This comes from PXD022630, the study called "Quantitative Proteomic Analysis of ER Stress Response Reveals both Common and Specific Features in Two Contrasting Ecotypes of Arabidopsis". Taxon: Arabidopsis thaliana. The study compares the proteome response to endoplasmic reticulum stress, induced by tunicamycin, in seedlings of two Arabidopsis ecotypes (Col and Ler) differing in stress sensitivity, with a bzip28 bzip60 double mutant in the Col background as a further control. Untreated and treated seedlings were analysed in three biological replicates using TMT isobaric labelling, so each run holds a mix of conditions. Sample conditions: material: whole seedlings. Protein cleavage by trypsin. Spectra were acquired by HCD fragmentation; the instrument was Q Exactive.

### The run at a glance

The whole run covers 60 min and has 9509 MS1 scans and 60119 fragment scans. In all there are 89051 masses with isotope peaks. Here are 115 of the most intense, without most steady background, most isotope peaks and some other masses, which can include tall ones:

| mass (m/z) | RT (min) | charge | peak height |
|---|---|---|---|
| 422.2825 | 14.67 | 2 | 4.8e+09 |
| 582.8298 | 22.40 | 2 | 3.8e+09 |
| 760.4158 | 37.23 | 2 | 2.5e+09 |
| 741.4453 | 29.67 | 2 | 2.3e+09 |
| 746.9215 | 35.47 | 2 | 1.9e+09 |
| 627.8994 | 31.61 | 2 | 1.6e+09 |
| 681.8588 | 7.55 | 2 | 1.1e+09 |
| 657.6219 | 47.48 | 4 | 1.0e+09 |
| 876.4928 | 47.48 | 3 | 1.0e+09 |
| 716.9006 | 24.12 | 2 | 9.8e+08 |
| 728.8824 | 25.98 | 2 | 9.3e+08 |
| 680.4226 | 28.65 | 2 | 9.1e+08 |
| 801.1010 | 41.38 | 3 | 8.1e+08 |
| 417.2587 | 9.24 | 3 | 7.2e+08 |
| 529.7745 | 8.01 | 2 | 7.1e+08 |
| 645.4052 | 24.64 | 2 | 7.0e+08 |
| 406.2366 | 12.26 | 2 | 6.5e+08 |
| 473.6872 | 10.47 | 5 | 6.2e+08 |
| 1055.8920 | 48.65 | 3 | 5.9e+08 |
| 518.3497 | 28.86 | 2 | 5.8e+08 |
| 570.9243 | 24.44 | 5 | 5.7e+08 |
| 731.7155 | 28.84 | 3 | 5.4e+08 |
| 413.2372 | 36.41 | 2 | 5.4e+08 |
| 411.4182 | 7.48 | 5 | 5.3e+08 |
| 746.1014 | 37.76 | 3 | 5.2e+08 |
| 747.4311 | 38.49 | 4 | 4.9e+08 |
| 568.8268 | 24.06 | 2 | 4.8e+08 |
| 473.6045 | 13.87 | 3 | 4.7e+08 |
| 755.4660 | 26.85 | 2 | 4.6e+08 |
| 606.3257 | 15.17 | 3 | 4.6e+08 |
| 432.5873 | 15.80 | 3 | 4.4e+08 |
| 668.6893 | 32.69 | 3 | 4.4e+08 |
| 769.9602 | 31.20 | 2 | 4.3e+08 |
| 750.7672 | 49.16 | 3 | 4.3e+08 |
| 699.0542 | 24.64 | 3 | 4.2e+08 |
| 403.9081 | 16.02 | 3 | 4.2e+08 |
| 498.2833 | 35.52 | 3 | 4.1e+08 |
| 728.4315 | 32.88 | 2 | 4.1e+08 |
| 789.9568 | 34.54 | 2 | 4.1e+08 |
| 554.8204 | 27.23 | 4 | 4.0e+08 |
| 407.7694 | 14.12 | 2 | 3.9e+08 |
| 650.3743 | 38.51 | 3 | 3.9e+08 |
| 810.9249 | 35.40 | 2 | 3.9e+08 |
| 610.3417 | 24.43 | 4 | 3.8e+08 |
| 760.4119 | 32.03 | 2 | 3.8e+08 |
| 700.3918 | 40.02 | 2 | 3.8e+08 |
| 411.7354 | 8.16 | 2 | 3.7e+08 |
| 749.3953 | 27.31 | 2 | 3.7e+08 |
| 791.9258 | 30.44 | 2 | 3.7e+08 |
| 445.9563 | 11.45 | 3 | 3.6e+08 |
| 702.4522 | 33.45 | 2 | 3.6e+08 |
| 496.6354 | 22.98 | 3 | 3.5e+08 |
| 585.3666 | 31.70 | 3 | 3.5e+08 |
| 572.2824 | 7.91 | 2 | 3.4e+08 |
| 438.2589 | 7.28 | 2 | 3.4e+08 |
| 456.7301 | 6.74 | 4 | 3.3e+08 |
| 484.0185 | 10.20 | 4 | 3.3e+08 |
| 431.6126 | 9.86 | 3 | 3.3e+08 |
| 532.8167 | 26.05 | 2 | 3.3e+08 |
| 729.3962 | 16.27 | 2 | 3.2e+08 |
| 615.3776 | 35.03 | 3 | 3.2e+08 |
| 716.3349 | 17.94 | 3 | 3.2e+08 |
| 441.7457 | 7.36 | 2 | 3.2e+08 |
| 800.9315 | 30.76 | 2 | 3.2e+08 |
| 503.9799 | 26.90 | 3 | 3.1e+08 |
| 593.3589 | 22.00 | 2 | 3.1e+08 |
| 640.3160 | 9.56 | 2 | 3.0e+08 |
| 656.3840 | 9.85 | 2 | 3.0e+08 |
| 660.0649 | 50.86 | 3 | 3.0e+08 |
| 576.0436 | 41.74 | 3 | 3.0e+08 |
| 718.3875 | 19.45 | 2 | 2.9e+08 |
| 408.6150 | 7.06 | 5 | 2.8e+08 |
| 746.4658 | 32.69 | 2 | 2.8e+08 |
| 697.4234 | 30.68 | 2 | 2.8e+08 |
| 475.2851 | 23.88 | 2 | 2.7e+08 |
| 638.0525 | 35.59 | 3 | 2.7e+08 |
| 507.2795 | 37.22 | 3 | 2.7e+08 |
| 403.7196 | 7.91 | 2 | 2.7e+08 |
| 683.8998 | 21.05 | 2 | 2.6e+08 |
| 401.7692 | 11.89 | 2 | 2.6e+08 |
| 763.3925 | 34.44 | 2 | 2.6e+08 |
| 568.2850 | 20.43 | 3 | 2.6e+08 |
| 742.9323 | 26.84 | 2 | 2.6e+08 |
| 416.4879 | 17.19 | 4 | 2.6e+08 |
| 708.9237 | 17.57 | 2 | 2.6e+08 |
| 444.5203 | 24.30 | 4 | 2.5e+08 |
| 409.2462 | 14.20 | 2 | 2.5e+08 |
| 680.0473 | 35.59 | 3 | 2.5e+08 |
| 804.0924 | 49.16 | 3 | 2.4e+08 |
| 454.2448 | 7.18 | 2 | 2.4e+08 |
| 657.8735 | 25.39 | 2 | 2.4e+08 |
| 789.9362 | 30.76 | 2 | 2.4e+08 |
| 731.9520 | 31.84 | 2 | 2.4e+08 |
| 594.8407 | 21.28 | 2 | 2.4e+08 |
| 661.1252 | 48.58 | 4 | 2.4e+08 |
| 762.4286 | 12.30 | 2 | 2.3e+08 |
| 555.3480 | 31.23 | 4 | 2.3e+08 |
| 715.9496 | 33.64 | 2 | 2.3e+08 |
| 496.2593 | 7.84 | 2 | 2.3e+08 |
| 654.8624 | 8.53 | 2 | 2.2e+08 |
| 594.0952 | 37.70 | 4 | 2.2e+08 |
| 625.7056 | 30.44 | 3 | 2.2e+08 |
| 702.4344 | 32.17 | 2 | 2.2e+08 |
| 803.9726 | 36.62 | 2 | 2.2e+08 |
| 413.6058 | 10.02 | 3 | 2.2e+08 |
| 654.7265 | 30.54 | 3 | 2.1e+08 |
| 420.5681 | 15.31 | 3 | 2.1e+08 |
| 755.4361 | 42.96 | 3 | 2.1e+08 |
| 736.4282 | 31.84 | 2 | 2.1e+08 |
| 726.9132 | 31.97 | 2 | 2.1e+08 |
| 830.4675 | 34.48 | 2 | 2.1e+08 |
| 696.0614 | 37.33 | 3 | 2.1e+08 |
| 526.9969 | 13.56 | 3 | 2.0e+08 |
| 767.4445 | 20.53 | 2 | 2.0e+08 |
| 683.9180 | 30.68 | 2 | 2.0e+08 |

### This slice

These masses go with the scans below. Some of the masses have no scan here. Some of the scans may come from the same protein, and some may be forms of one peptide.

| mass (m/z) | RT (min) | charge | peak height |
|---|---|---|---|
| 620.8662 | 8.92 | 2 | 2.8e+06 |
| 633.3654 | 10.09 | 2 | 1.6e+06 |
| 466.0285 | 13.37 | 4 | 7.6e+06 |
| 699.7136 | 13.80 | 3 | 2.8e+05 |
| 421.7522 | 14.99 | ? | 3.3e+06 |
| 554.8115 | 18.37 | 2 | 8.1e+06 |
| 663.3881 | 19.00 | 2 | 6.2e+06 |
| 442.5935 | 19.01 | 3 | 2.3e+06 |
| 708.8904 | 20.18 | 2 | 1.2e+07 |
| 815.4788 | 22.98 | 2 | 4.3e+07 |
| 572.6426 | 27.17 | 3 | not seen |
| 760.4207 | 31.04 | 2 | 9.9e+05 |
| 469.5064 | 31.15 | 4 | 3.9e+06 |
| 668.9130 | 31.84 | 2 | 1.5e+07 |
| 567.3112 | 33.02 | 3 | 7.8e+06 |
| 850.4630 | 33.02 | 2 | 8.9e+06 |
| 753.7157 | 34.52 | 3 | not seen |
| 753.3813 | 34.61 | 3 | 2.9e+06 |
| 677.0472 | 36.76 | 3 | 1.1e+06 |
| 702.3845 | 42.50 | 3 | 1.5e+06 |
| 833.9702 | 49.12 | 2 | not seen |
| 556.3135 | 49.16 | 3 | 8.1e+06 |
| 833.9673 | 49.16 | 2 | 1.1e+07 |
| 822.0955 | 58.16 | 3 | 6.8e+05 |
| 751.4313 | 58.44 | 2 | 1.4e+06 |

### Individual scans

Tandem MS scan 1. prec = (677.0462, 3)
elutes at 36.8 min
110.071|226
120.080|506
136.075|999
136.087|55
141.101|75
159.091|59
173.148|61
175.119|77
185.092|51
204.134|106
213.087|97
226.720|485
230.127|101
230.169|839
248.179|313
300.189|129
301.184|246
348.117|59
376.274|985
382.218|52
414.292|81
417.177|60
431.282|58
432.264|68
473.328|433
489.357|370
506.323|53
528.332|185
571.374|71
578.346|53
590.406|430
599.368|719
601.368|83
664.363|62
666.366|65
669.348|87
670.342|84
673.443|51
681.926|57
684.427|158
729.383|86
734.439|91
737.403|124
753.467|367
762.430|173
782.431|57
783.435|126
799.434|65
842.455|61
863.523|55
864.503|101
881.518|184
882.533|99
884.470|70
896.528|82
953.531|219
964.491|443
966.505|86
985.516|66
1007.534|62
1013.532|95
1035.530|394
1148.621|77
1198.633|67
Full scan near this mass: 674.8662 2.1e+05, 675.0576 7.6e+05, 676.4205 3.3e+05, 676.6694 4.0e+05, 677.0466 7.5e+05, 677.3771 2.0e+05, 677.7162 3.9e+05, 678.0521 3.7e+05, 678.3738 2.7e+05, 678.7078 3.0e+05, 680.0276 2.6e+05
Peak assignments:
- imm Y, 136.075
- y1, 376.274
- cleaved tag, 230.169
- b4, 599.368
- b7, 964.491
- y3, 590.406
- b8, 1035.530
- y2, 489.357
- y4, 753.467
- b3, 528.332
- y5, 881.518
- b5, 762.430
- y5-NH3, 864.503
- y5 13C, 882.533
- a5, 734.439
- b2, 414.292
- b9, 1148.621
- a4, 571.374
- y5-H2O++, 432.264
- a8, 1007.534
- y5-H2O, 863.523
Sequence: [+229.1629]-ALNAYSDAIQYTLK[+229.1629] (0.99)
Protein: ABC transporter B family member 19 (ABCB19, Q9LJX0)

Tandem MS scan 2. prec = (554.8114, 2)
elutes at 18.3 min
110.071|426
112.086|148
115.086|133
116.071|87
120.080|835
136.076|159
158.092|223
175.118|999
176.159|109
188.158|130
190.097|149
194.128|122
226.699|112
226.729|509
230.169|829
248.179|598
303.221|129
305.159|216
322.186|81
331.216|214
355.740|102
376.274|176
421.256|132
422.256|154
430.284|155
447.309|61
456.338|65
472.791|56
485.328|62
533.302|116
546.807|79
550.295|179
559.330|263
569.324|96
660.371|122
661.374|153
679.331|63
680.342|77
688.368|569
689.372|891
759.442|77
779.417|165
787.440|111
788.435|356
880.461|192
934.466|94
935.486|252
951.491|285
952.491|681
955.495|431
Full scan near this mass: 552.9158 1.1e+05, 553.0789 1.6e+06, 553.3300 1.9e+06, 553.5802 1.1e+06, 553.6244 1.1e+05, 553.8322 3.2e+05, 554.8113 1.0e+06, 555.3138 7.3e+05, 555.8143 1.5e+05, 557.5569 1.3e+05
Peak assignments:
- y1, 175.118
- imm F, 120.080
- cleaved tag, 230.169
- b4, 688.368
- b3, 559.330
- y1-NH3, 158.092
- y2-NH3, 305.159
- b1, 331.216
- y4, 550.295
- b2, 430.284
- imm R-NH3, 112.086
- y3, 421.256
- a1, 303.221
- a4, 660.371
- b5, 787.440
- y2, 322.186
- a5, 759.442
Sequence: [+229.1629]-TVEEVFR (0.99)
Protein: PHD finger protein ALFIN-LIKE 4 (AL4, O81488) (or a close relative)

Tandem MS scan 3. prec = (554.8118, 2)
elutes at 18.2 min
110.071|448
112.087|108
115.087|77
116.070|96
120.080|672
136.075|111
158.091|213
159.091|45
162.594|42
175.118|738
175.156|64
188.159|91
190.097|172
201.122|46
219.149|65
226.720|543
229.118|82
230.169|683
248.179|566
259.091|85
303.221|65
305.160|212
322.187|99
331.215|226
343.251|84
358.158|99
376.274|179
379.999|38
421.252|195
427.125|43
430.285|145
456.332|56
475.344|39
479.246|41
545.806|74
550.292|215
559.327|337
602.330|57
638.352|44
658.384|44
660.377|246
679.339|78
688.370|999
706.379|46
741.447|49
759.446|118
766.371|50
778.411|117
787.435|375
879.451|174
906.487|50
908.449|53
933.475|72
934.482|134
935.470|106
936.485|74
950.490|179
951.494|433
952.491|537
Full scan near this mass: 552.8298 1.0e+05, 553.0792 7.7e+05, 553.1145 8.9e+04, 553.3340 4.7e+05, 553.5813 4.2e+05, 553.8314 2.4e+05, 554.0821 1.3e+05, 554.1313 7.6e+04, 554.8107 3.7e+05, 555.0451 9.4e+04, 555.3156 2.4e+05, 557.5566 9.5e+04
The same precursor as scan 2 and at about the same time. Recurring here: that scan's b2, b3, b4, b5, y1, y2, y3 and y4.
Peak assignments:
- b4, 688.370
- y1, 175.118
- cleaved tag, 230.169
- imm F, 120.080
- b5, 787.435
- b3, 559.327
- a4, 660.377
- b1, 331.215
- y4, 550.292
- y1-NH3, 158.091
- y2-NH3, 305.160
- y3, 421.252
- b2, 430.285
- a5, 759.446
- y6, 778.411
- imm R-NH3, 112.087
- y2, 322.187
- internal-VEE, 358.158
- internal-EE, 259.091
- internal-VE, 229.118
- y5, 679.339
- parent-H2O++, 545.806
- a1, 303.221
- internal-VE-CO, 201.122
Sequence: [+229.1629]-TVEEVFR (0.99)
Protein: PHD finger protein ALFIN-LIKE 4 (AL4, O81488) (or a close relative)

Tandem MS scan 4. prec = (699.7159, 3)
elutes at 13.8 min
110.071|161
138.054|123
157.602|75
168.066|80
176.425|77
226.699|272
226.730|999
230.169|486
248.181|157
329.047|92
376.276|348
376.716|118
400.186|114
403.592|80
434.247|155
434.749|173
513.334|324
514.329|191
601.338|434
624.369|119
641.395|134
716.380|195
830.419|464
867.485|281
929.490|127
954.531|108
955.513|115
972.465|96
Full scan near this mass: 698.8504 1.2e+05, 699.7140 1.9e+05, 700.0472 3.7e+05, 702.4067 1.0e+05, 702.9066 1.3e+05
Peak assignments:
- cleaved tag, 230.169
- b7, 830.419
- y1, 376.276
- y2, 513.334
- y5, 867.485
- b5, 716.380
- y2 13C, 514.329
- y5++ 13C, 434.749
- imm H, 110.071
- y5++, 434.247
- y3, 641.395
- b8, 929.490
- y3-NH3, 624.369
- y4-H2O++, 376.716
- y6, 954.531
Sequence: [+229.1629]-VANSDGGVTLSPEQHK[+229.1629] (0.99)
Protein: Probable plastid-lipid-associated protein 8, chloroplastic (PAP8, Q941D3)

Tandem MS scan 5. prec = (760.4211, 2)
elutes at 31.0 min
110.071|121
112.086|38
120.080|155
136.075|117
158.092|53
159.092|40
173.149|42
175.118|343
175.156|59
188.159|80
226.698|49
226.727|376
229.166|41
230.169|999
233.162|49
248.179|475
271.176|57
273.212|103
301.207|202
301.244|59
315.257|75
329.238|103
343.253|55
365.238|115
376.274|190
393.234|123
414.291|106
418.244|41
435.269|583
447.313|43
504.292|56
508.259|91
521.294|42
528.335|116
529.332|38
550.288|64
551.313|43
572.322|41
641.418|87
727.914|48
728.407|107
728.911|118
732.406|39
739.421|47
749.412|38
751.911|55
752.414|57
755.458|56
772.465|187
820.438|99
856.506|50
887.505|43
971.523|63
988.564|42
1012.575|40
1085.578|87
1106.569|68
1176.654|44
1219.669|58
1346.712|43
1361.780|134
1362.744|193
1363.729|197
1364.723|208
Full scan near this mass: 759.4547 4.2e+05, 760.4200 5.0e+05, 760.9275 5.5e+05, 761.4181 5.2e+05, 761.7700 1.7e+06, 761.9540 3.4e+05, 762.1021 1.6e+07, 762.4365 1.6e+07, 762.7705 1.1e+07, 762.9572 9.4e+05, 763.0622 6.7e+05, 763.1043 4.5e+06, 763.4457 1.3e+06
Peak assignments:
- cleaved tag, 230.169
- y3, 435.269
- y1, 175.118
- b1, 301.207
- imm F, 120.080
- b3, 528.335
- b2, 414.291
- a1, 273.212
- b4, 641.418
- b8, 1085.578
- y9, 1106.569
- y4, 550.288
- parent-NH3++ 13C, 752.414
- y2-NH3, 271.176
- b5, 755.458
- parent-NH3++, 751.911
- y1-NH3, 158.092
- b6, 856.506
- y3-NH3, 418.244
- imm R-NH3, 112.086
- b3 13C, 529.332
Sequence: [+229.1629]-AINLNTNN[+0.9840]FIR (0.98)
Protein: Protein TIC 55, chloroplastic (TIC55, Q9SK50)

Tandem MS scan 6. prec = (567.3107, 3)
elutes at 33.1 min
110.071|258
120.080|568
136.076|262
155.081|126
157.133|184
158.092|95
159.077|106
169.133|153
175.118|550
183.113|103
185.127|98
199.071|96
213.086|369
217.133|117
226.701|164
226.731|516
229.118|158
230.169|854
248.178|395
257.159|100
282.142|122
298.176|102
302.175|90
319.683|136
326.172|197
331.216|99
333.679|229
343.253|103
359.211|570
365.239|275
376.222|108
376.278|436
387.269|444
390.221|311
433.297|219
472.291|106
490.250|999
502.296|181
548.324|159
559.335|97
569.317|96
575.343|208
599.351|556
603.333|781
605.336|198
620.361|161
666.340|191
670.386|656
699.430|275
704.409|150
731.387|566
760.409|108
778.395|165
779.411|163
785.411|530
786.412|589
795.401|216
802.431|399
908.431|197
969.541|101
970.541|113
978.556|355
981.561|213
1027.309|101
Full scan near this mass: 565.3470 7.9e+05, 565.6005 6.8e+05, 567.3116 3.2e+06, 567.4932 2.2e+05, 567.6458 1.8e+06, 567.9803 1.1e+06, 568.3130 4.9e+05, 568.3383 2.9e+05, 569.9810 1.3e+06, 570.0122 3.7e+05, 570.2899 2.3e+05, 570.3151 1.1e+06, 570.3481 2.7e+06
Peak assignments:
- b2, 490.250
- cleaved tag, 230.169
- b3, 603.333
- y6, 670.386
- b1, 359.211
- b4, 731.387
- y5, 599.351
- y1, 175.118
- y7, 785.411
- y3, 387.269
- b5, 802.431
- a3, 575.343
- internal-PDI, 326.172
- y4, 502.296
- y9 13C, 970.541
- y9, 969.541
- y2-NH3, 257.159
- a1, 331.216
- y1-NH3, 158.092
Sequence: [+229.1629]-EMIQAIDAPDIVR (0.99)
Protein: Probable plastid-lipid-associated protein 8, chloroplastic (PAP8, Q941D3)

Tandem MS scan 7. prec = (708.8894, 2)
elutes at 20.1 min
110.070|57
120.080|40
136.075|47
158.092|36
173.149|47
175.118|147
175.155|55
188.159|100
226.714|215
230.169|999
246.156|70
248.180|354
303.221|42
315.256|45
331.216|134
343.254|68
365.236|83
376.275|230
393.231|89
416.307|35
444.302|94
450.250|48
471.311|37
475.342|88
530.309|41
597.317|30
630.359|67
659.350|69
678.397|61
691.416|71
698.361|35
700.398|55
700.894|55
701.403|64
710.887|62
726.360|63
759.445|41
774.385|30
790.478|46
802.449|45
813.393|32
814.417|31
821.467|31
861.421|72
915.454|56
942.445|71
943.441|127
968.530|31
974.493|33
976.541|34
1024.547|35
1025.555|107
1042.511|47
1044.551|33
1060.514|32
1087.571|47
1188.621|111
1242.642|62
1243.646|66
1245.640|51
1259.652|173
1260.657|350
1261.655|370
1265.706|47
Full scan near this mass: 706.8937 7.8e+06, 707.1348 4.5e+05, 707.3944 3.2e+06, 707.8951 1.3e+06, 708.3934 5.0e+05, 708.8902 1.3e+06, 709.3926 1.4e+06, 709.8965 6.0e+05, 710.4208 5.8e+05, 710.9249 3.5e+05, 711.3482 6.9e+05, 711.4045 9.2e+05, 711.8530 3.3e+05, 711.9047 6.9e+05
Peak assignments:
- cleaved tag, 230.169
- y1, 376.275
- b1, 393.231
- y2, 475.342
- a1, 365.236
- y4, 691.416
- b6, 942.445
- b4, 726.360
- b2, 450.250
- imm Y, 136.075
- y5-H2O, 802.449
- imm F, 120.080
- y7, 1024.547
- a4, 698.361
- b5, 813.393
- b3, 597.317
Sequence: [+229.1629]-YGFESEVK[+229.1629] (0.99)
Protein: Probable plastid-lipid-associated protein 8, chloroplastic (PAP8, Q941D3)

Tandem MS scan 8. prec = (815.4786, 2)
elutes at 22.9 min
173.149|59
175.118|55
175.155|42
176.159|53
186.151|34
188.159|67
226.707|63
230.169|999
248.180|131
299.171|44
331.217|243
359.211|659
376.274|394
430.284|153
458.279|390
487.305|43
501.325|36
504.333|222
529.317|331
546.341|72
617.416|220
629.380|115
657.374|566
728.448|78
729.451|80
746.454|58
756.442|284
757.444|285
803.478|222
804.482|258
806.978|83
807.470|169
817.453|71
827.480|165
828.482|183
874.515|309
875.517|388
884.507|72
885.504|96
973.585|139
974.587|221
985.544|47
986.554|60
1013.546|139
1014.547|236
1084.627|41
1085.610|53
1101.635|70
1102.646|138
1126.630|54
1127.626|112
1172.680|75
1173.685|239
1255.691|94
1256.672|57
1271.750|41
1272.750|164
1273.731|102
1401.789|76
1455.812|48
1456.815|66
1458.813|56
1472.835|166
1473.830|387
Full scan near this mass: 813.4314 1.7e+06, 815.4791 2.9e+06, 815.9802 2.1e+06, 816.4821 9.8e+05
Peak assignments:
- cleaved tag, 230.169
- b1, 359.211
- b4, 657.374
- y1, 376.274
- b2, 458.279
- b3, 529.317
- y6, 874.515
- b5, 756.442
- a1, 331.217
- y2, 504.333
- y5, 803.478
- y3, 617.416
- b6, 827.480
- a2, 430.284
- b8, 1013.546
- y7, 973.585
- a4, 629.380
- y4-H2O, 728.448
- y9, 1172.680
- b7, 884.507
- y8, 1101.635
- y4, 746.454
- b9, 1126.630
- a8, 985.544
- internal-VAQ, 299.171
- y10, 1271.750
- a3, 501.325
Sequence: [+229.1629]-EVAQVAGELQK[+229.1629] (0.99)
Protein: Probable plastid-lipid-associated protein 8, chloroplastic (PAP8, Q941D3)

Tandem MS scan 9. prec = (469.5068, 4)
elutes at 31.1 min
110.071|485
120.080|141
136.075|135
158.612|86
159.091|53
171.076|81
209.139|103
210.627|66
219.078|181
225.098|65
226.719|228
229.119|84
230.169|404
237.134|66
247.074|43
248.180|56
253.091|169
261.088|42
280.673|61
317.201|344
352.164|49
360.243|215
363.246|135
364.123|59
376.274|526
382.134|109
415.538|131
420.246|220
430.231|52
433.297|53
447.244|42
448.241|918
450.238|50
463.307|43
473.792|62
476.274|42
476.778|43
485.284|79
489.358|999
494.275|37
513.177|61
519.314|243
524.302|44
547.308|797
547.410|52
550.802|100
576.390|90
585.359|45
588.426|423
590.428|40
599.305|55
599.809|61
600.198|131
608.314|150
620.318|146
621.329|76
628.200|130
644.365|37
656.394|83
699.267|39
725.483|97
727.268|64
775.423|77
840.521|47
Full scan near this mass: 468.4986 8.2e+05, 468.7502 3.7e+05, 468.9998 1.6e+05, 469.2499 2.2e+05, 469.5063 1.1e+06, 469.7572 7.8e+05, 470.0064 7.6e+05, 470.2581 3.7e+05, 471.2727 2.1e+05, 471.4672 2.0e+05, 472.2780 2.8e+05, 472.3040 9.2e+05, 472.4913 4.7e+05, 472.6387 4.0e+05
Peak assignments:
- y2, 489.358
- b2, 448.241
- b3, 547.308
- y1, 376.274
- imm H, 110.071
- y3, 588.426
- cleaved tag, 230.169
- b1, 317.201
- a3, 519.314
- a2, 420.246
- internal-DM-CO, 219.078
- internal-DH, 253.091
- y8++, 608.314
- y4++, 363.246
- internal-EDH, 382.134
- internal-HV-CO, 209.139
- y7++, 550.802
- y4, 725.483
- internal-ID, 229.119
- y6++, 485.284
- b5, 775.423
- internal-HV, 237.134
- internal-DH-CO, 225.098
- internal-MEDH, 513.177
- y8-H2O++ 13C, 599.809
- internal-EDH-H2O, 364.123
- y8-H2O++, 599.305
- b2-H2O, 430.231
- internal-DHV, 352.164
- y6-H2O++ 13C, 476.778
- internal-DM, 247.074
- internal-ME, 261.088
- y6-H2O++, 476.274
Sequence: [+229.1629]-SMVIDMEDHVLK[+229.1629] (0.99)
Protein: Major latex protein-like (At3g26460, Q9LIM9)

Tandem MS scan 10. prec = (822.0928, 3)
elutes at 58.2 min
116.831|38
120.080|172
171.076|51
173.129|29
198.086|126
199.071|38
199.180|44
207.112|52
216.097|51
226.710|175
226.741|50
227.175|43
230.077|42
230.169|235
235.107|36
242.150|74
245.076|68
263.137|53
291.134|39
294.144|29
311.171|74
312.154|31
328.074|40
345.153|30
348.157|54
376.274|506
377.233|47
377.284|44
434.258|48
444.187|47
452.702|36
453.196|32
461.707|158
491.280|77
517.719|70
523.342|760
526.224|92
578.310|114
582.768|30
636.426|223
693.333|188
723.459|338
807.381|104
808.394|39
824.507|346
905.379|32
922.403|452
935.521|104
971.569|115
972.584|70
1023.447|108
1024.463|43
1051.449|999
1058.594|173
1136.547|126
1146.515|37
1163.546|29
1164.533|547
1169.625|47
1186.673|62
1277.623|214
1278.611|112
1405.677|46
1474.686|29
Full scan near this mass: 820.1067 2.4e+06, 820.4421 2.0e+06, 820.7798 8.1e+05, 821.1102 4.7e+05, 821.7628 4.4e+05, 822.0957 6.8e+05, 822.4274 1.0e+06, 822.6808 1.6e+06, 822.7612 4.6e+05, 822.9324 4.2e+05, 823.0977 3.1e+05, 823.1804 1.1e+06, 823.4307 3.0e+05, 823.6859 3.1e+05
Peak assignments:
- b8, 1051.449
- y2, 523.342
- b9, 1164.533
- y1, 376.274
- b7, 922.403
- y5, 824.507
- y4, 723.459
- cleaved tag, 230.169
- y3, 636.426
- b10, 1277.623
- b5, 693.333
- y7, 1058.594
- imm F, 120.080
- a9, 1136.547
- internal-QS-H2O, 198.086
- y6, 971.569
- b4, 578.310
- b10 13C, 1278.611
- a8, 1023.447
- b6, 807.381
- b3, 491.280
- internal-LQ, 242.150
- y6 13C, 972.584
- internal-DE, 245.076
- y8, 1186.673
- internal-SF-CO, 207.112
- internal-QS, 216.097
- b2, 434.258
- y8-NH3, 1169.625
- b1, 377.233
- b11, 1405.677
- internal-LL-CO, 199.180
- y1 13C, 377.284
- a8 13C, 1024.463
- internal-LL, 227.175
- internal-DN, 230.077
- b6 13C, 808.394
- b9-H2O, 1146.515
- internal-SF, 235.107
- b7-NH3, 905.379
- b12-H2O, 1474.686
Sequence: [+229.1629]-FGGSDNDELLQSFTSLFK[+229.1629] isolated at M+1 (0.99)
Protein: Fatty-acid-binding protein 1 (FAP1, Q9M1X2)

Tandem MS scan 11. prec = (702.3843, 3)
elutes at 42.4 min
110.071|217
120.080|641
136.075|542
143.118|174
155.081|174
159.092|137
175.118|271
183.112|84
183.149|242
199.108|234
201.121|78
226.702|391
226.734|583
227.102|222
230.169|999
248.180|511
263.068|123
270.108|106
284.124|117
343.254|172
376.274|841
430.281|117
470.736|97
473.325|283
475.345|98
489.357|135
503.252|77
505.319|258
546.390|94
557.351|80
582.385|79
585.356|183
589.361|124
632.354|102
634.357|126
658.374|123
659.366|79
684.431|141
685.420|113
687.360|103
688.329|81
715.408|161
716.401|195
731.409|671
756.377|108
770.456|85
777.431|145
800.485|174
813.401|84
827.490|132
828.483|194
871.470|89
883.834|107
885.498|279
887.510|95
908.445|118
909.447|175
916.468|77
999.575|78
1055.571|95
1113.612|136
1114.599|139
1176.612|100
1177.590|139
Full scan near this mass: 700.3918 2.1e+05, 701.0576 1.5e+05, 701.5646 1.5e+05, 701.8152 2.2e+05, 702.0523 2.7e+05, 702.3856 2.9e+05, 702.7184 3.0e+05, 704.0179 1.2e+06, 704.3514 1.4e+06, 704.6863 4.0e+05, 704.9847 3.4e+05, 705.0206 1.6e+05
Peak assignments:
- cleaved tag, 230.169
- y1, 376.274
- y4, 731.409
- b6, 885.498
- y2, 505.319
- b4 13C, 716.401
- b5, 828.483
- a5, 800.485
- b1, 343.254
- b4, 715.408
- b8 13C, 1114.599
- imm W, 159.092
- b8, 1113.612
- y3, 634.357
- b3, 658.374
- b3 13C, 659.366
Sequence: [+229.1629]-LWEGIGIDM[+15.9949]IPEEK[+229.1629] isolated at M+1 (0.99)
Protein: glutathione transferase (AXX17_At2g25570, A0A178VUI4)

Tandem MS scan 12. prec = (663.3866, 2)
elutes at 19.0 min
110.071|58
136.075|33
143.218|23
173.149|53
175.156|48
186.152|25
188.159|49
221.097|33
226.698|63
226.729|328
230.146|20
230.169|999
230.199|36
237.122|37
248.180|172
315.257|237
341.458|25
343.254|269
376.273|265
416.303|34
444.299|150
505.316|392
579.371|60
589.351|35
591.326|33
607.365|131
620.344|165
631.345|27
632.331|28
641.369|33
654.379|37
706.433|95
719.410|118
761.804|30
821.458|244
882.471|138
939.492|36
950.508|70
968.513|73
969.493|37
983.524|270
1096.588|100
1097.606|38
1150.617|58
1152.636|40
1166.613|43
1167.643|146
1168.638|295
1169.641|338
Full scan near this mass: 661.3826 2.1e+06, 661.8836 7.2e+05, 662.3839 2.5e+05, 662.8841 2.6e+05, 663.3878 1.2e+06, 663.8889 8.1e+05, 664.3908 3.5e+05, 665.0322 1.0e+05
Peak assignments:
- cleaved tag, 230.169
- y2, 505.316
- y6, 983.524
- b1, 343.254
- y1, 376.273
- b5, 821.458
- a1, 315.257
- y3, 620.344
- b2, 444.299
- y5, 882.471
- b3, 607.365
- y4, 719.410
- b4, 706.433
- b6, 950.508
- a3, 579.371
- parent-H2O++, 654.379
- b3-H2O, 589.351
- a2, 416.303
- imm Y, 136.075
Sequence: [+229.1629]-ITYVDEK[+229.1629] (0.99)
Protein: Probable plastid-lipid-associated protein 8, chloroplastic (PAP8, Q941D3)

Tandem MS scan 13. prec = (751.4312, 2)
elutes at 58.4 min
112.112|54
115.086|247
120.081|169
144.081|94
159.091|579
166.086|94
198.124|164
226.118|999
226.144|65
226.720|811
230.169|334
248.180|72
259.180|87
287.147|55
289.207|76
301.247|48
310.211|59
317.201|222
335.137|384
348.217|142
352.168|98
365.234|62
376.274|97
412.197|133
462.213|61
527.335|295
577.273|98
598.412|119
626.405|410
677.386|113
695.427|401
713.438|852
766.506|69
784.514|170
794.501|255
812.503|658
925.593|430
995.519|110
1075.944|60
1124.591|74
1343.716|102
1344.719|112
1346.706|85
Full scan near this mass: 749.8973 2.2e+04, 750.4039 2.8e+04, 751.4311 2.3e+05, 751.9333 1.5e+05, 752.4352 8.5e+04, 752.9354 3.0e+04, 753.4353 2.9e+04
Peak assignments:
- internal-PQ, 226.118
- b5, 713.438
- b6, 812.503
- imm W, 159.091
- b7, 925.593
- b4, 626.405
- b5-H2O, 695.427
- cleaved tag, 230.169
- b3, 527.335
- b6-H2O, 794.501
- b1, 317.201
- a6, 784.514
- imm F, 120.081
- internal-PQ-CO, 198.124
- internal-PQW, 412.197
- a4, 598.412
- y2, 352.168
- y4, 577.273
- y1, 166.086
- a1, 289.207
- y3-H2O, 462.213
- internal-PLV, 310.211
Sequence: [+229.1629]-SPLVSVLPQWF (0.99)
Protein: Protein TIC 55, chloroplastic (TIC55, Q9SK50)

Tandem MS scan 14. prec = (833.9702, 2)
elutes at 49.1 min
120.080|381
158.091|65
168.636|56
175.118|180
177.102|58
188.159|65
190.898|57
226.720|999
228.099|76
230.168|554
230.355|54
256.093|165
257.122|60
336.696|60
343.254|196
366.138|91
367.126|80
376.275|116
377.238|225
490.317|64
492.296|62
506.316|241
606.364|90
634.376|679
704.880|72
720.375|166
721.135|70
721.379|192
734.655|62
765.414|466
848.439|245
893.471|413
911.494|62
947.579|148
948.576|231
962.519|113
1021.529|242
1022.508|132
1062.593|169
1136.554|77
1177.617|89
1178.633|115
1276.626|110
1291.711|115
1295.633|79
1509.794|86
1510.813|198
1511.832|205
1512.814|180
Peak assignments:
- cleaved tag, 230.168
- imm F, 120.080
- b5, 848.439
- b1, 377.238
- y1, 175.118
- y9, 1062.593
- b4, 720.375
- y8, 947.579
- y10 13C, 1178.633
- y10, 1177.617
- y1-NH3, 158.091
- b2, 490.317
- y4, 492.296
Sequence: [+229.1629]-FIDDQILTLGFR (0.99)
Protein: glutathione transferase (AXX17_At2g25570, A0A178VUI4)

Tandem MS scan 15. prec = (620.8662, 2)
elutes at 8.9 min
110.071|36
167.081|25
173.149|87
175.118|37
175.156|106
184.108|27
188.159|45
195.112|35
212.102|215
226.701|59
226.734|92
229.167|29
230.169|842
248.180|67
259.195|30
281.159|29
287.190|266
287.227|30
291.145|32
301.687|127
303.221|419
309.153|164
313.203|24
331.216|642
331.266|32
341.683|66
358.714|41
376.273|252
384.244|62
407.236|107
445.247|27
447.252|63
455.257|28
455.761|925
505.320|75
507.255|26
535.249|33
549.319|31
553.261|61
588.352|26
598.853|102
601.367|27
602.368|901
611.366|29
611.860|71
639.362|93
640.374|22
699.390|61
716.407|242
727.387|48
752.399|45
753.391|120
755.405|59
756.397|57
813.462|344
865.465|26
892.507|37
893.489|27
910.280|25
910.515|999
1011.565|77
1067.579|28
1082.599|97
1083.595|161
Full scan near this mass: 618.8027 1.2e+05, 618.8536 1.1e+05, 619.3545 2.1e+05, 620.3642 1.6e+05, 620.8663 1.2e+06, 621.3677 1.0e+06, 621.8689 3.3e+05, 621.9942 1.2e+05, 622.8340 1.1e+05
Peak assignments:
- y6, 910.515
- y6++, 455.761
- y3, 602.368
- cleaved tag, 230.169
- b1, 331.216
- a1, 303.221
- y5, 813.462
- y1, 376.273
- y4, 716.407
- internal-PN, 212.102
- internal-PPN, 309.153
- y5++, 407.236
- b4, 639.362
- y2, 505.320
- parent-H2O++, 611.860
- y6-NH3++, 447.252
- y4-NH3, 699.390
- y4++, 358.714
- y6-H2O, 892.507
- internal-PP, 195.112
- internal-PPNPE, 535.249
- a4, 611.366
- y6-NH3, 893.489
- internal-PN-CO, 184.108
- b6, 865.465
- b4 13C, 640.374
Sequence: [+229.1629]-TPPNPEK[+229.1629] (0.99)
Protein: Protein TIC 55, chloroplastic (TIC55, Q9SK50)

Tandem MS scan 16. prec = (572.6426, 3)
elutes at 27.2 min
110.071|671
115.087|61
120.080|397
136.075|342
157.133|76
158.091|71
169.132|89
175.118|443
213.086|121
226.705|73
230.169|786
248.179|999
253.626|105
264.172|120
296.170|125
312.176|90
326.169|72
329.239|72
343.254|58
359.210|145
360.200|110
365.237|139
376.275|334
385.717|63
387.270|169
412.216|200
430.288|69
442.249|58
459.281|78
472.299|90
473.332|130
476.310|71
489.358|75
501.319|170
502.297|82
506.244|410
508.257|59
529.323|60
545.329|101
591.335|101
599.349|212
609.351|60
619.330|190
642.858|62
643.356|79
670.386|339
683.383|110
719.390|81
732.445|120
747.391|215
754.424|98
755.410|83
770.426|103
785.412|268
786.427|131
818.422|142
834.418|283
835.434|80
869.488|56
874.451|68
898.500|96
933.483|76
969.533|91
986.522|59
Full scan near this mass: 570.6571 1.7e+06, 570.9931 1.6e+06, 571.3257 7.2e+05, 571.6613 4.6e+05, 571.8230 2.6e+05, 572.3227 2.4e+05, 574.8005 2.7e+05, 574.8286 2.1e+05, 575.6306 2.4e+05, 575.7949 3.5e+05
Compared with scan 6, the neutral mass is about 16.00 Da heavier. Recurring here: that scan's b1, y1, y3, y4, y5, y6, y7 and y9. Moved by the same mass: that scan's b2 to 506.244, b3 to 619.330, b4 to 747.391, b5 to 818.422.
Peak assignments:
- cleaved tag, 230.169
- y1, 175.118
- b2, 506.244
- y6, 670.386
- y7, 785.412
- b4, 747.391
- y5, 599.349
- b3, 619.330
- y3, 387.270
- b1, 359.210
- b5, 818.422
- y7 13C, 786.427
- b4-CH4SO, 683.383
- a3, 591.335
- b5-CH4SO, 754.424
- y8, 898.500
- y9, 969.533
- y4, 502.297
- a4, 719.390
- internal-PDI, 326.169
- y1-NH3, 158.091
- b2-CH4SO, 442.249
Sequence: [+229.1629]-EM[+15.9949]IQAIDAPDIVR (0.99)
Protein: Probable plastid-lipid-associated protein 8, chloroplastic (PAP8, Q941D3)

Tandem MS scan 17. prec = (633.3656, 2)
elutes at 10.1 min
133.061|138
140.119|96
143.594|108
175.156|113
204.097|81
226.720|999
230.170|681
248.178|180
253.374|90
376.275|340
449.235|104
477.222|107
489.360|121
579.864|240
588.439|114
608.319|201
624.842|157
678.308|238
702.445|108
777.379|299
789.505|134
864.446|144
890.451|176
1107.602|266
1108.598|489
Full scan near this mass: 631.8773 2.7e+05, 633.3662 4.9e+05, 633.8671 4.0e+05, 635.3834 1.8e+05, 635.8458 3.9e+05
Peak assignments:
- cleaved tag, 230.170
- y1, 376.275
- b5, 777.379
- b4, 678.308
- b6, 890.451
- parent-NH3++, 624.842
- y5, 789.505
- y2, 489.360
- y3, 588.439
- b2, 477.222
- a2, 449.235
Sequence: [+229.1629]-SC[+57.0215]SNVIK[+229.1629] (0.99)
Protein: Protein TIC 55, chloroplastic (TIC55, Q9SK50)

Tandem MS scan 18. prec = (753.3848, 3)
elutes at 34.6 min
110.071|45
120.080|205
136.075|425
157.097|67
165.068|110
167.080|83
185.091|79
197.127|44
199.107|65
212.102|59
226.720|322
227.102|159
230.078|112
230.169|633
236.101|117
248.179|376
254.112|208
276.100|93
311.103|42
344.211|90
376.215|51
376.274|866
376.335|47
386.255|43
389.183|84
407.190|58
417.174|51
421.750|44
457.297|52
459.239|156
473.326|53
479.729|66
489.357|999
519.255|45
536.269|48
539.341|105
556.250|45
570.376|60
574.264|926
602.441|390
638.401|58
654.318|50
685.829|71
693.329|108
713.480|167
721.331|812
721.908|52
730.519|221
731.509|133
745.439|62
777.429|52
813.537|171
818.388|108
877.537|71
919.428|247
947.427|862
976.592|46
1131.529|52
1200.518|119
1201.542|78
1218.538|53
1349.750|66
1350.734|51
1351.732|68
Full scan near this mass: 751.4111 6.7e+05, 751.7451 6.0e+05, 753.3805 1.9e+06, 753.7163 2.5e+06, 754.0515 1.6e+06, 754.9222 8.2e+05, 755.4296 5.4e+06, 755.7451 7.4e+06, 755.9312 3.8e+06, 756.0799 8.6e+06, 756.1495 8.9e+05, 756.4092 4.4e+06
Peak assignments:
- y2, 489.357
- b3, 574.264
- y1, 376.274
- b6, 947.427
- b4, 721.331
- cleaved tag, 230.169
- imm Y, 136.075
- y3, 602.441
- a6, 919.428
- imm F, 120.080
- y5-CH4SO, 813.537
- y4-NH3, 713.480
- internal-PE, 227.102
- b2, 459.239
- b9-H2O, 1200.518
- a4, 693.329
- b5, 818.388
- internal-M[+15.9949]Q, 276.100
- b1, 344.211
- internal-M[+15.9949]QL, 389.183
- internal-PS-H2O, 167.080
- internal-PS, 185.091
- y5, 877.537
- internal-PS-CO, 157.097
- internal-PE-CO, 199.107
- b9, 1218.538
- y6-CH4SO, 976.592
- b3-H2O, 556.250
- internal-YM[+15.9949], 311.103
Sequence: [+229.1629]-NDDFPEPSSYM[+15.9949]QLLK[+229.1629] (0.99)
Protein: Major latex protein-like (At3g26460, Q9LIM9)

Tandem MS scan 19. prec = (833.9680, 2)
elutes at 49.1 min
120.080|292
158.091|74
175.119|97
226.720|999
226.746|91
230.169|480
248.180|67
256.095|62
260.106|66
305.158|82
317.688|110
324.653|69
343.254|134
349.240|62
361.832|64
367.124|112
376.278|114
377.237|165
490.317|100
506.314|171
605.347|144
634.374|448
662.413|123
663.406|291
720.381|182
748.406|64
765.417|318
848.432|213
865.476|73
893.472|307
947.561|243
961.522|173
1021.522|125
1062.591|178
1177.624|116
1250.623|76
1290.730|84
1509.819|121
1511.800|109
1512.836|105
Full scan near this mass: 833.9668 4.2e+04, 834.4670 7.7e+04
The same precursor as scan 14 and at about the same time. Shared peaks include scan 14's b1, b2, b4, b5, y1, y8, y9 and y10.
Peak assignments:
- cleaved tag, 230.169
- imm F, 120.080
- y8, 947.561
- b5, 848.432
- b4, 720.381
- y9, 1062.591
- b6, 961.522
- b1, 377.237
- b3, 605.347
- y10, 1177.624
- b2, 490.317
- y1, 175.119
- y11, 1290.730
- y2-NH3, 305.158
- y1-NH3, 158.091
- a1, 349.240
Sequence: [+229.1629]-FIDDQILTLGFR (0.99)
Protein: glutathione transferase (AXX17_At2g25570, A0A178VUI4)

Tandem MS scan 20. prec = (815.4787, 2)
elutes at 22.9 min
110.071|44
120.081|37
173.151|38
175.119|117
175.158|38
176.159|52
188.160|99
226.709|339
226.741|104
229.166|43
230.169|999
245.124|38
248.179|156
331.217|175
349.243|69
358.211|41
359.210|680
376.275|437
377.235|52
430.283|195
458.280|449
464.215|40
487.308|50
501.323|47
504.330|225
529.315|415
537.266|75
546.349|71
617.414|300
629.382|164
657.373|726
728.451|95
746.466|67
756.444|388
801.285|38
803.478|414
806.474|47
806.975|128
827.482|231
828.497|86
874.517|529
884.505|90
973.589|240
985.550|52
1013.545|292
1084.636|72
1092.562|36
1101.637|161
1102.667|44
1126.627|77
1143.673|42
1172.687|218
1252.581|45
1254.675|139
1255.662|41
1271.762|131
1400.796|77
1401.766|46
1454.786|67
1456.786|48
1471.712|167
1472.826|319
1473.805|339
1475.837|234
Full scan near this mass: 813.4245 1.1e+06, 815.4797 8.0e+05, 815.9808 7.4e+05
Same precursor as scan 8 and at about the same time. Recurring here: scan 8's y3, y4, y5, y6, y7, y8, y9 and y10.
Peak assignments:
- cleaved tag, 230.169
- b4, 657.373
- b1, 359.210
- y6, 874.517
- b2, 458.280
- y1, 376.275
- b3, 529.315
- y5, 803.478
- b5, 756.444
- y3, 617.414
- b8, 1013.545
- y7, 973.589
- b6, 827.482
- y2, 504.330
- y9, 1172.687
- a2, 430.283
- a1, 331.217
- a4, 629.382
- y8, 1101.637
- b10, 1254.675
- y10, 1271.762
- parent-NH3++, 806.975
- y4-H2O, 728.451
- b7, 884.505
- b6 13C, 828.497
- b9, 1126.627
- y8-NH3, 1084.636
- y4, 746.466
- a8, 985.550
- y7++, 487.308
- parent-H2O++, 806.474
- a3, 501.323
- b10 13C, 1255.662
Sequence: [+229.1629]-EVAQVAGELQK[+229.1629] (0.99)
Protein: Probable plastid-lipid-associated protein 8, chloroplastic (PAP8, Q941D3)

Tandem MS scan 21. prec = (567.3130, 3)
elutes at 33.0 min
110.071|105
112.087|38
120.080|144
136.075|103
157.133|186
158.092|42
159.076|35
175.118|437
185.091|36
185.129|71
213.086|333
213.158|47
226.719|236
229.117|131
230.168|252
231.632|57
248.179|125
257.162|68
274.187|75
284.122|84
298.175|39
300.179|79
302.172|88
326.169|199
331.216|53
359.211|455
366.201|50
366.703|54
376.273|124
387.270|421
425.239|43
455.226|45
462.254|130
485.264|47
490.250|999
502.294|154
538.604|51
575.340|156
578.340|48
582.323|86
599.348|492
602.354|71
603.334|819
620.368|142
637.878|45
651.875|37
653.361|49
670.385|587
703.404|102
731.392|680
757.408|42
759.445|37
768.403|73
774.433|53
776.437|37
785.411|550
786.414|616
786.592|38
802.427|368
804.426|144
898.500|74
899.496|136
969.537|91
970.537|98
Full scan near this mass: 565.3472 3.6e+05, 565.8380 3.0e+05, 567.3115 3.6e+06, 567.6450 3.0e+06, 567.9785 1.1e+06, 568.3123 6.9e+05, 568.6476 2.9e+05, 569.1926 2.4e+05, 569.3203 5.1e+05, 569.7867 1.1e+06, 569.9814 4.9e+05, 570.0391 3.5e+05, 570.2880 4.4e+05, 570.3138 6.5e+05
The same precursor as scan 6 and at about the same time. The peaks in common include that scan's b5, y1, y3, y4, y5, y6, y7 and y9.
Peak assignments:
- b2, 490.250
- b3, 603.334
- b4, 731.392
- y6, 670.385
- y7, 785.411
- y5, 599.348
- b1, 359.211
- y1, 175.118
- y3, 387.270
- b5, 802.427
- internal-PD, 213.086
- cleaved tag, 230.168
- internal-PDI, 326.169
- internal-AI-CO, 157.133
- a3, 575.340
- y4, 502.294
- internal-ID, 229.117
- a2, 462.254
- a4, 703.404
- y9 13C, 970.537
- y9, 969.537
- y5-NH3, 582.323
- internal-DAP, 284.122
- y5++, 300.179
- y2, 274.187
- y8, 898.500
- internal-AI, 185.129
- y2-NH3, 257.162
- a1, 331.216
- a5, 774.433
- y6-NH3, 653.361
- y9++, 485.264
- internal-IV, 213.158
- internal-PDIV, 425.239
- y1-NH3, 158.092
- imm R-NH3, 112.087
- internal-PD-CO, 185.091
Sequence: [+229.1629]-EMIQAIDAPDIVR (0.99)
Protein: Probable plastid-lipid-associated protein 8, chloroplastic (PAP8, Q941D3)

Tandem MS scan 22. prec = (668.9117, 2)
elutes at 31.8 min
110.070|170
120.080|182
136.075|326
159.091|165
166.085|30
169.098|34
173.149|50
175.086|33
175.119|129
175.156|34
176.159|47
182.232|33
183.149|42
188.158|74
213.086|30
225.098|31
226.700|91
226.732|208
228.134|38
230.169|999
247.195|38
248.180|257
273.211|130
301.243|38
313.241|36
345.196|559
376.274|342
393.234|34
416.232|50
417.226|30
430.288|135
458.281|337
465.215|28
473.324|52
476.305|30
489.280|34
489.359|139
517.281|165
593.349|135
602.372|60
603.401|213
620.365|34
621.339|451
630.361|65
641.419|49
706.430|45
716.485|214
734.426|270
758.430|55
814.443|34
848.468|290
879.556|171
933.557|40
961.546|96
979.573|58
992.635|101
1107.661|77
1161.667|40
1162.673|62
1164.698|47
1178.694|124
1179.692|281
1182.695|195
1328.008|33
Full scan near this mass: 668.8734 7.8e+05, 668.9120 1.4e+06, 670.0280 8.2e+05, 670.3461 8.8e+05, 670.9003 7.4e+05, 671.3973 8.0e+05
Peak assignments:
- cleaved tag, 230.169
- b1, 345.196
- b3, 621.339
- y1, 376.274
- b2, 458.281
- imm Y, 136.075
- b5, 848.468
- b4, 734.426
- y4, 716.485
- y3, 603.401
- y5, 879.556
- y2, 489.359
- a2, 430.288
- a3, 593.349
- y6, 992.635
- b6, 961.546
- a4, 706.430
- a6, 933.557
- internal-LN, 228.134
Sequence: [+229.1629]-DLYLNLK[+229.1629] (0.99)
Protein: Protein TIC 55, chloroplastic (TIC55, Q9SK50)

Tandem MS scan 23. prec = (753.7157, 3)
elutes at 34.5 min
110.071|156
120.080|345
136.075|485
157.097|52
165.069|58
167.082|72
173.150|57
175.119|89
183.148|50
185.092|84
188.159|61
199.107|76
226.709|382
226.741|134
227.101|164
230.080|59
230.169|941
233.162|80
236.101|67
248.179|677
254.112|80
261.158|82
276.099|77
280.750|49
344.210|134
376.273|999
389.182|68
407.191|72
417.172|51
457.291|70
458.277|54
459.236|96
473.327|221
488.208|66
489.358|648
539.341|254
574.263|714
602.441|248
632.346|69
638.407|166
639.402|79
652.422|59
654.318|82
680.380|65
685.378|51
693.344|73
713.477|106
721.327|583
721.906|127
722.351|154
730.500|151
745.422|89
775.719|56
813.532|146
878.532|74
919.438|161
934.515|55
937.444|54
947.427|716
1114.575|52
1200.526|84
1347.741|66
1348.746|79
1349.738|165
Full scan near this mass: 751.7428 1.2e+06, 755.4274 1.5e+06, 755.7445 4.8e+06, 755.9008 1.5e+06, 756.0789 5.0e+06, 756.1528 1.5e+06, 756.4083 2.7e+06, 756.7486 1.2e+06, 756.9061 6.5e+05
Peak assignments:
- y1, 376.273
- cleaved tag, 230.169
- b6, 947.427
- b3, 574.263
- y2, 489.358
- b4, 721.327
- imm Y, 136.075
- imm F, 120.080
- y3, 602.441
- internal-PE, 227.101
- a6, 919.438
- y4, 730.500
- y5-CH4SO, 813.532
- b1, 344.210
- y4-NH3, 713.477
- b2, 459.236
- internal-PS, 185.092
- b9-H2O, 1200.526
- internal-M[+15.9949]Q, 276.099
- internal-PE-CO, 199.107
- a4, 693.344
- internal-PS-H2O, 167.082
- internal-M[+15.9949]QL, 389.182
- internal-PS-CO, 157.097
Sequence: [+229.1629]-NDDFPEPSSYM[+15.9949]QLLK[+229.1629] isolated at M+1 (0.99)
Protein: Major latex protein-like (At3g26460, Q9LIM9)

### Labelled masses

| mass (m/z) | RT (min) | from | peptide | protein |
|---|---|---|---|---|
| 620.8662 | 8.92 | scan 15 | [+229.1629]-TPPNPEK[+229.1629] | TIC55 |
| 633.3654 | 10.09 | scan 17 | [+229.1629]-SC[+57.0215]SNVIK[+229.1629] | TIC55 |
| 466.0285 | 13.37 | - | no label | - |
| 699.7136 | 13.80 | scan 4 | [+229.1629]-VANSDGGVTLSPEQHK[+229.1629] | PAP8 |
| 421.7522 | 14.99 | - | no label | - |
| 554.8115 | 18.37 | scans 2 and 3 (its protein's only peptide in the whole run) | [+229.1629]-TVEEVFR | AL4 (or a close relative) (rests on one peptide) |
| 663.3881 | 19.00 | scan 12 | [+229.1629]-ITYVDEK[+229.1629] | PAP8 |
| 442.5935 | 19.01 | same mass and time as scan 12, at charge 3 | [+229.1629]-ITYVDEK[+229.1629] | PAP8 |
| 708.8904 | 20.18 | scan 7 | [+229.1629]-YGFESEVK[+229.1629] | PAP8 |
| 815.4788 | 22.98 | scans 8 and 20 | [+229.1629]-EVAQVAGELQK[+229.1629] | PAP8 |
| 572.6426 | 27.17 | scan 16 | [+229.1629]-EM[+15.9949]IQAIDAPDIVR | PAP8 |
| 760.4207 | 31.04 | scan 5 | [+229.1629]-AINLNTNN[+0.9840]FIR | TIC55 |
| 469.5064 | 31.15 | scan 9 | [+229.1629]-SMVIDMEDHVLK[+229.1629] | Major latex protein-like (Q9LIM9) |
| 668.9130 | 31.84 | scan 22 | [+229.1629]-DLYLNLK[+229.1629] | TIC55 |
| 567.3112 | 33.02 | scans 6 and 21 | [+229.1629]-EMIQAIDAPDIVR | PAP8 |
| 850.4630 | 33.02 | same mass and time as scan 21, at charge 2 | [+229.1629]-EMIQAIDAPDIVR | PAP8 |
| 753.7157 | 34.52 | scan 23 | [+229.1629]-NDDFPEPSSYM[+15.9949]QLLK[+229.1629] isolated at M+1 | Major latex protein-like (Q9LIM9) |
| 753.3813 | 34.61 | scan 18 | [+229.1629]-NDDFPEPSSYM[+15.9949]QLLK[+229.1629] | Major latex protein-like (Q9LIM9) |
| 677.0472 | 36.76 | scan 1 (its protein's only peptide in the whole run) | [+229.1629]-ALNAYSDAIQYTLK[+229.1629] | ABCB19 (rests on one peptide) |
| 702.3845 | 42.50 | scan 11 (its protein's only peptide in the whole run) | [+229.1629]-LWEGIGIDM[+15.9949]IPEEK[+229.1629] isolated at M+1 | glutathione transferase (A0A178VUI4) (rests on one peptide) |
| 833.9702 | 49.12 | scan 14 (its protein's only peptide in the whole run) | [+229.1629]-FIDDQILTLGFR | glutathione transferase (A0A178VUI4) (rests on one peptide) |
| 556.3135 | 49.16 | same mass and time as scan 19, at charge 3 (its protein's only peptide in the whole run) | [+229.1629]-FIDDQILTLGFR | glutathione transferase (A0A178VUI4) (rests on one peptide) |
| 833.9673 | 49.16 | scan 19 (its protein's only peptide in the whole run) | [+229.1629]-FIDDQILTLGFR | glutathione transferase (A0A178VUI4) (rests on one peptide) |
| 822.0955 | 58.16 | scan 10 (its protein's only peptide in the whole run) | [+229.1629]-FGGSDNDELLQSFTSLFK[+229.1629] isolated at M+1 | FAP1 (rests on one peptide) |
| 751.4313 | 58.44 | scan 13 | [+229.1629]-SPLVSVLPQWF | TIC55 |

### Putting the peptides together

- Scans 4, 6, 7, 8, 12, 16, 20 and 21: 5 peptides of Probable plastid-lipid-associated protein 8, chloroplastic (PAP8, Q941D3). These scans cover residues 76-102, 146-158, 205-212 and 215-221 of its 239 residues.
- Scans 5, 13, 15, 17 and 22: 5 peptides of Protein TIC 55, chloroplastic (TIC55, Q9SK50). These scans cover residues 199-205, 341-351, 383-389, 469-475 and 524-534 of its 539 residues.
- Scans 9, 18 and 23: 2 peptides of Major latex protein-like (At3g26460, Q9LIM9). These scans cover residues 125-151 of its 152 residues.
- Scans 11, 14 and 19: 2 peptides of glutathione transferase (AXX17_At2g25570, A0A178VUI4). These scans cover residues 103-114 and 170-183 of its 224 residues.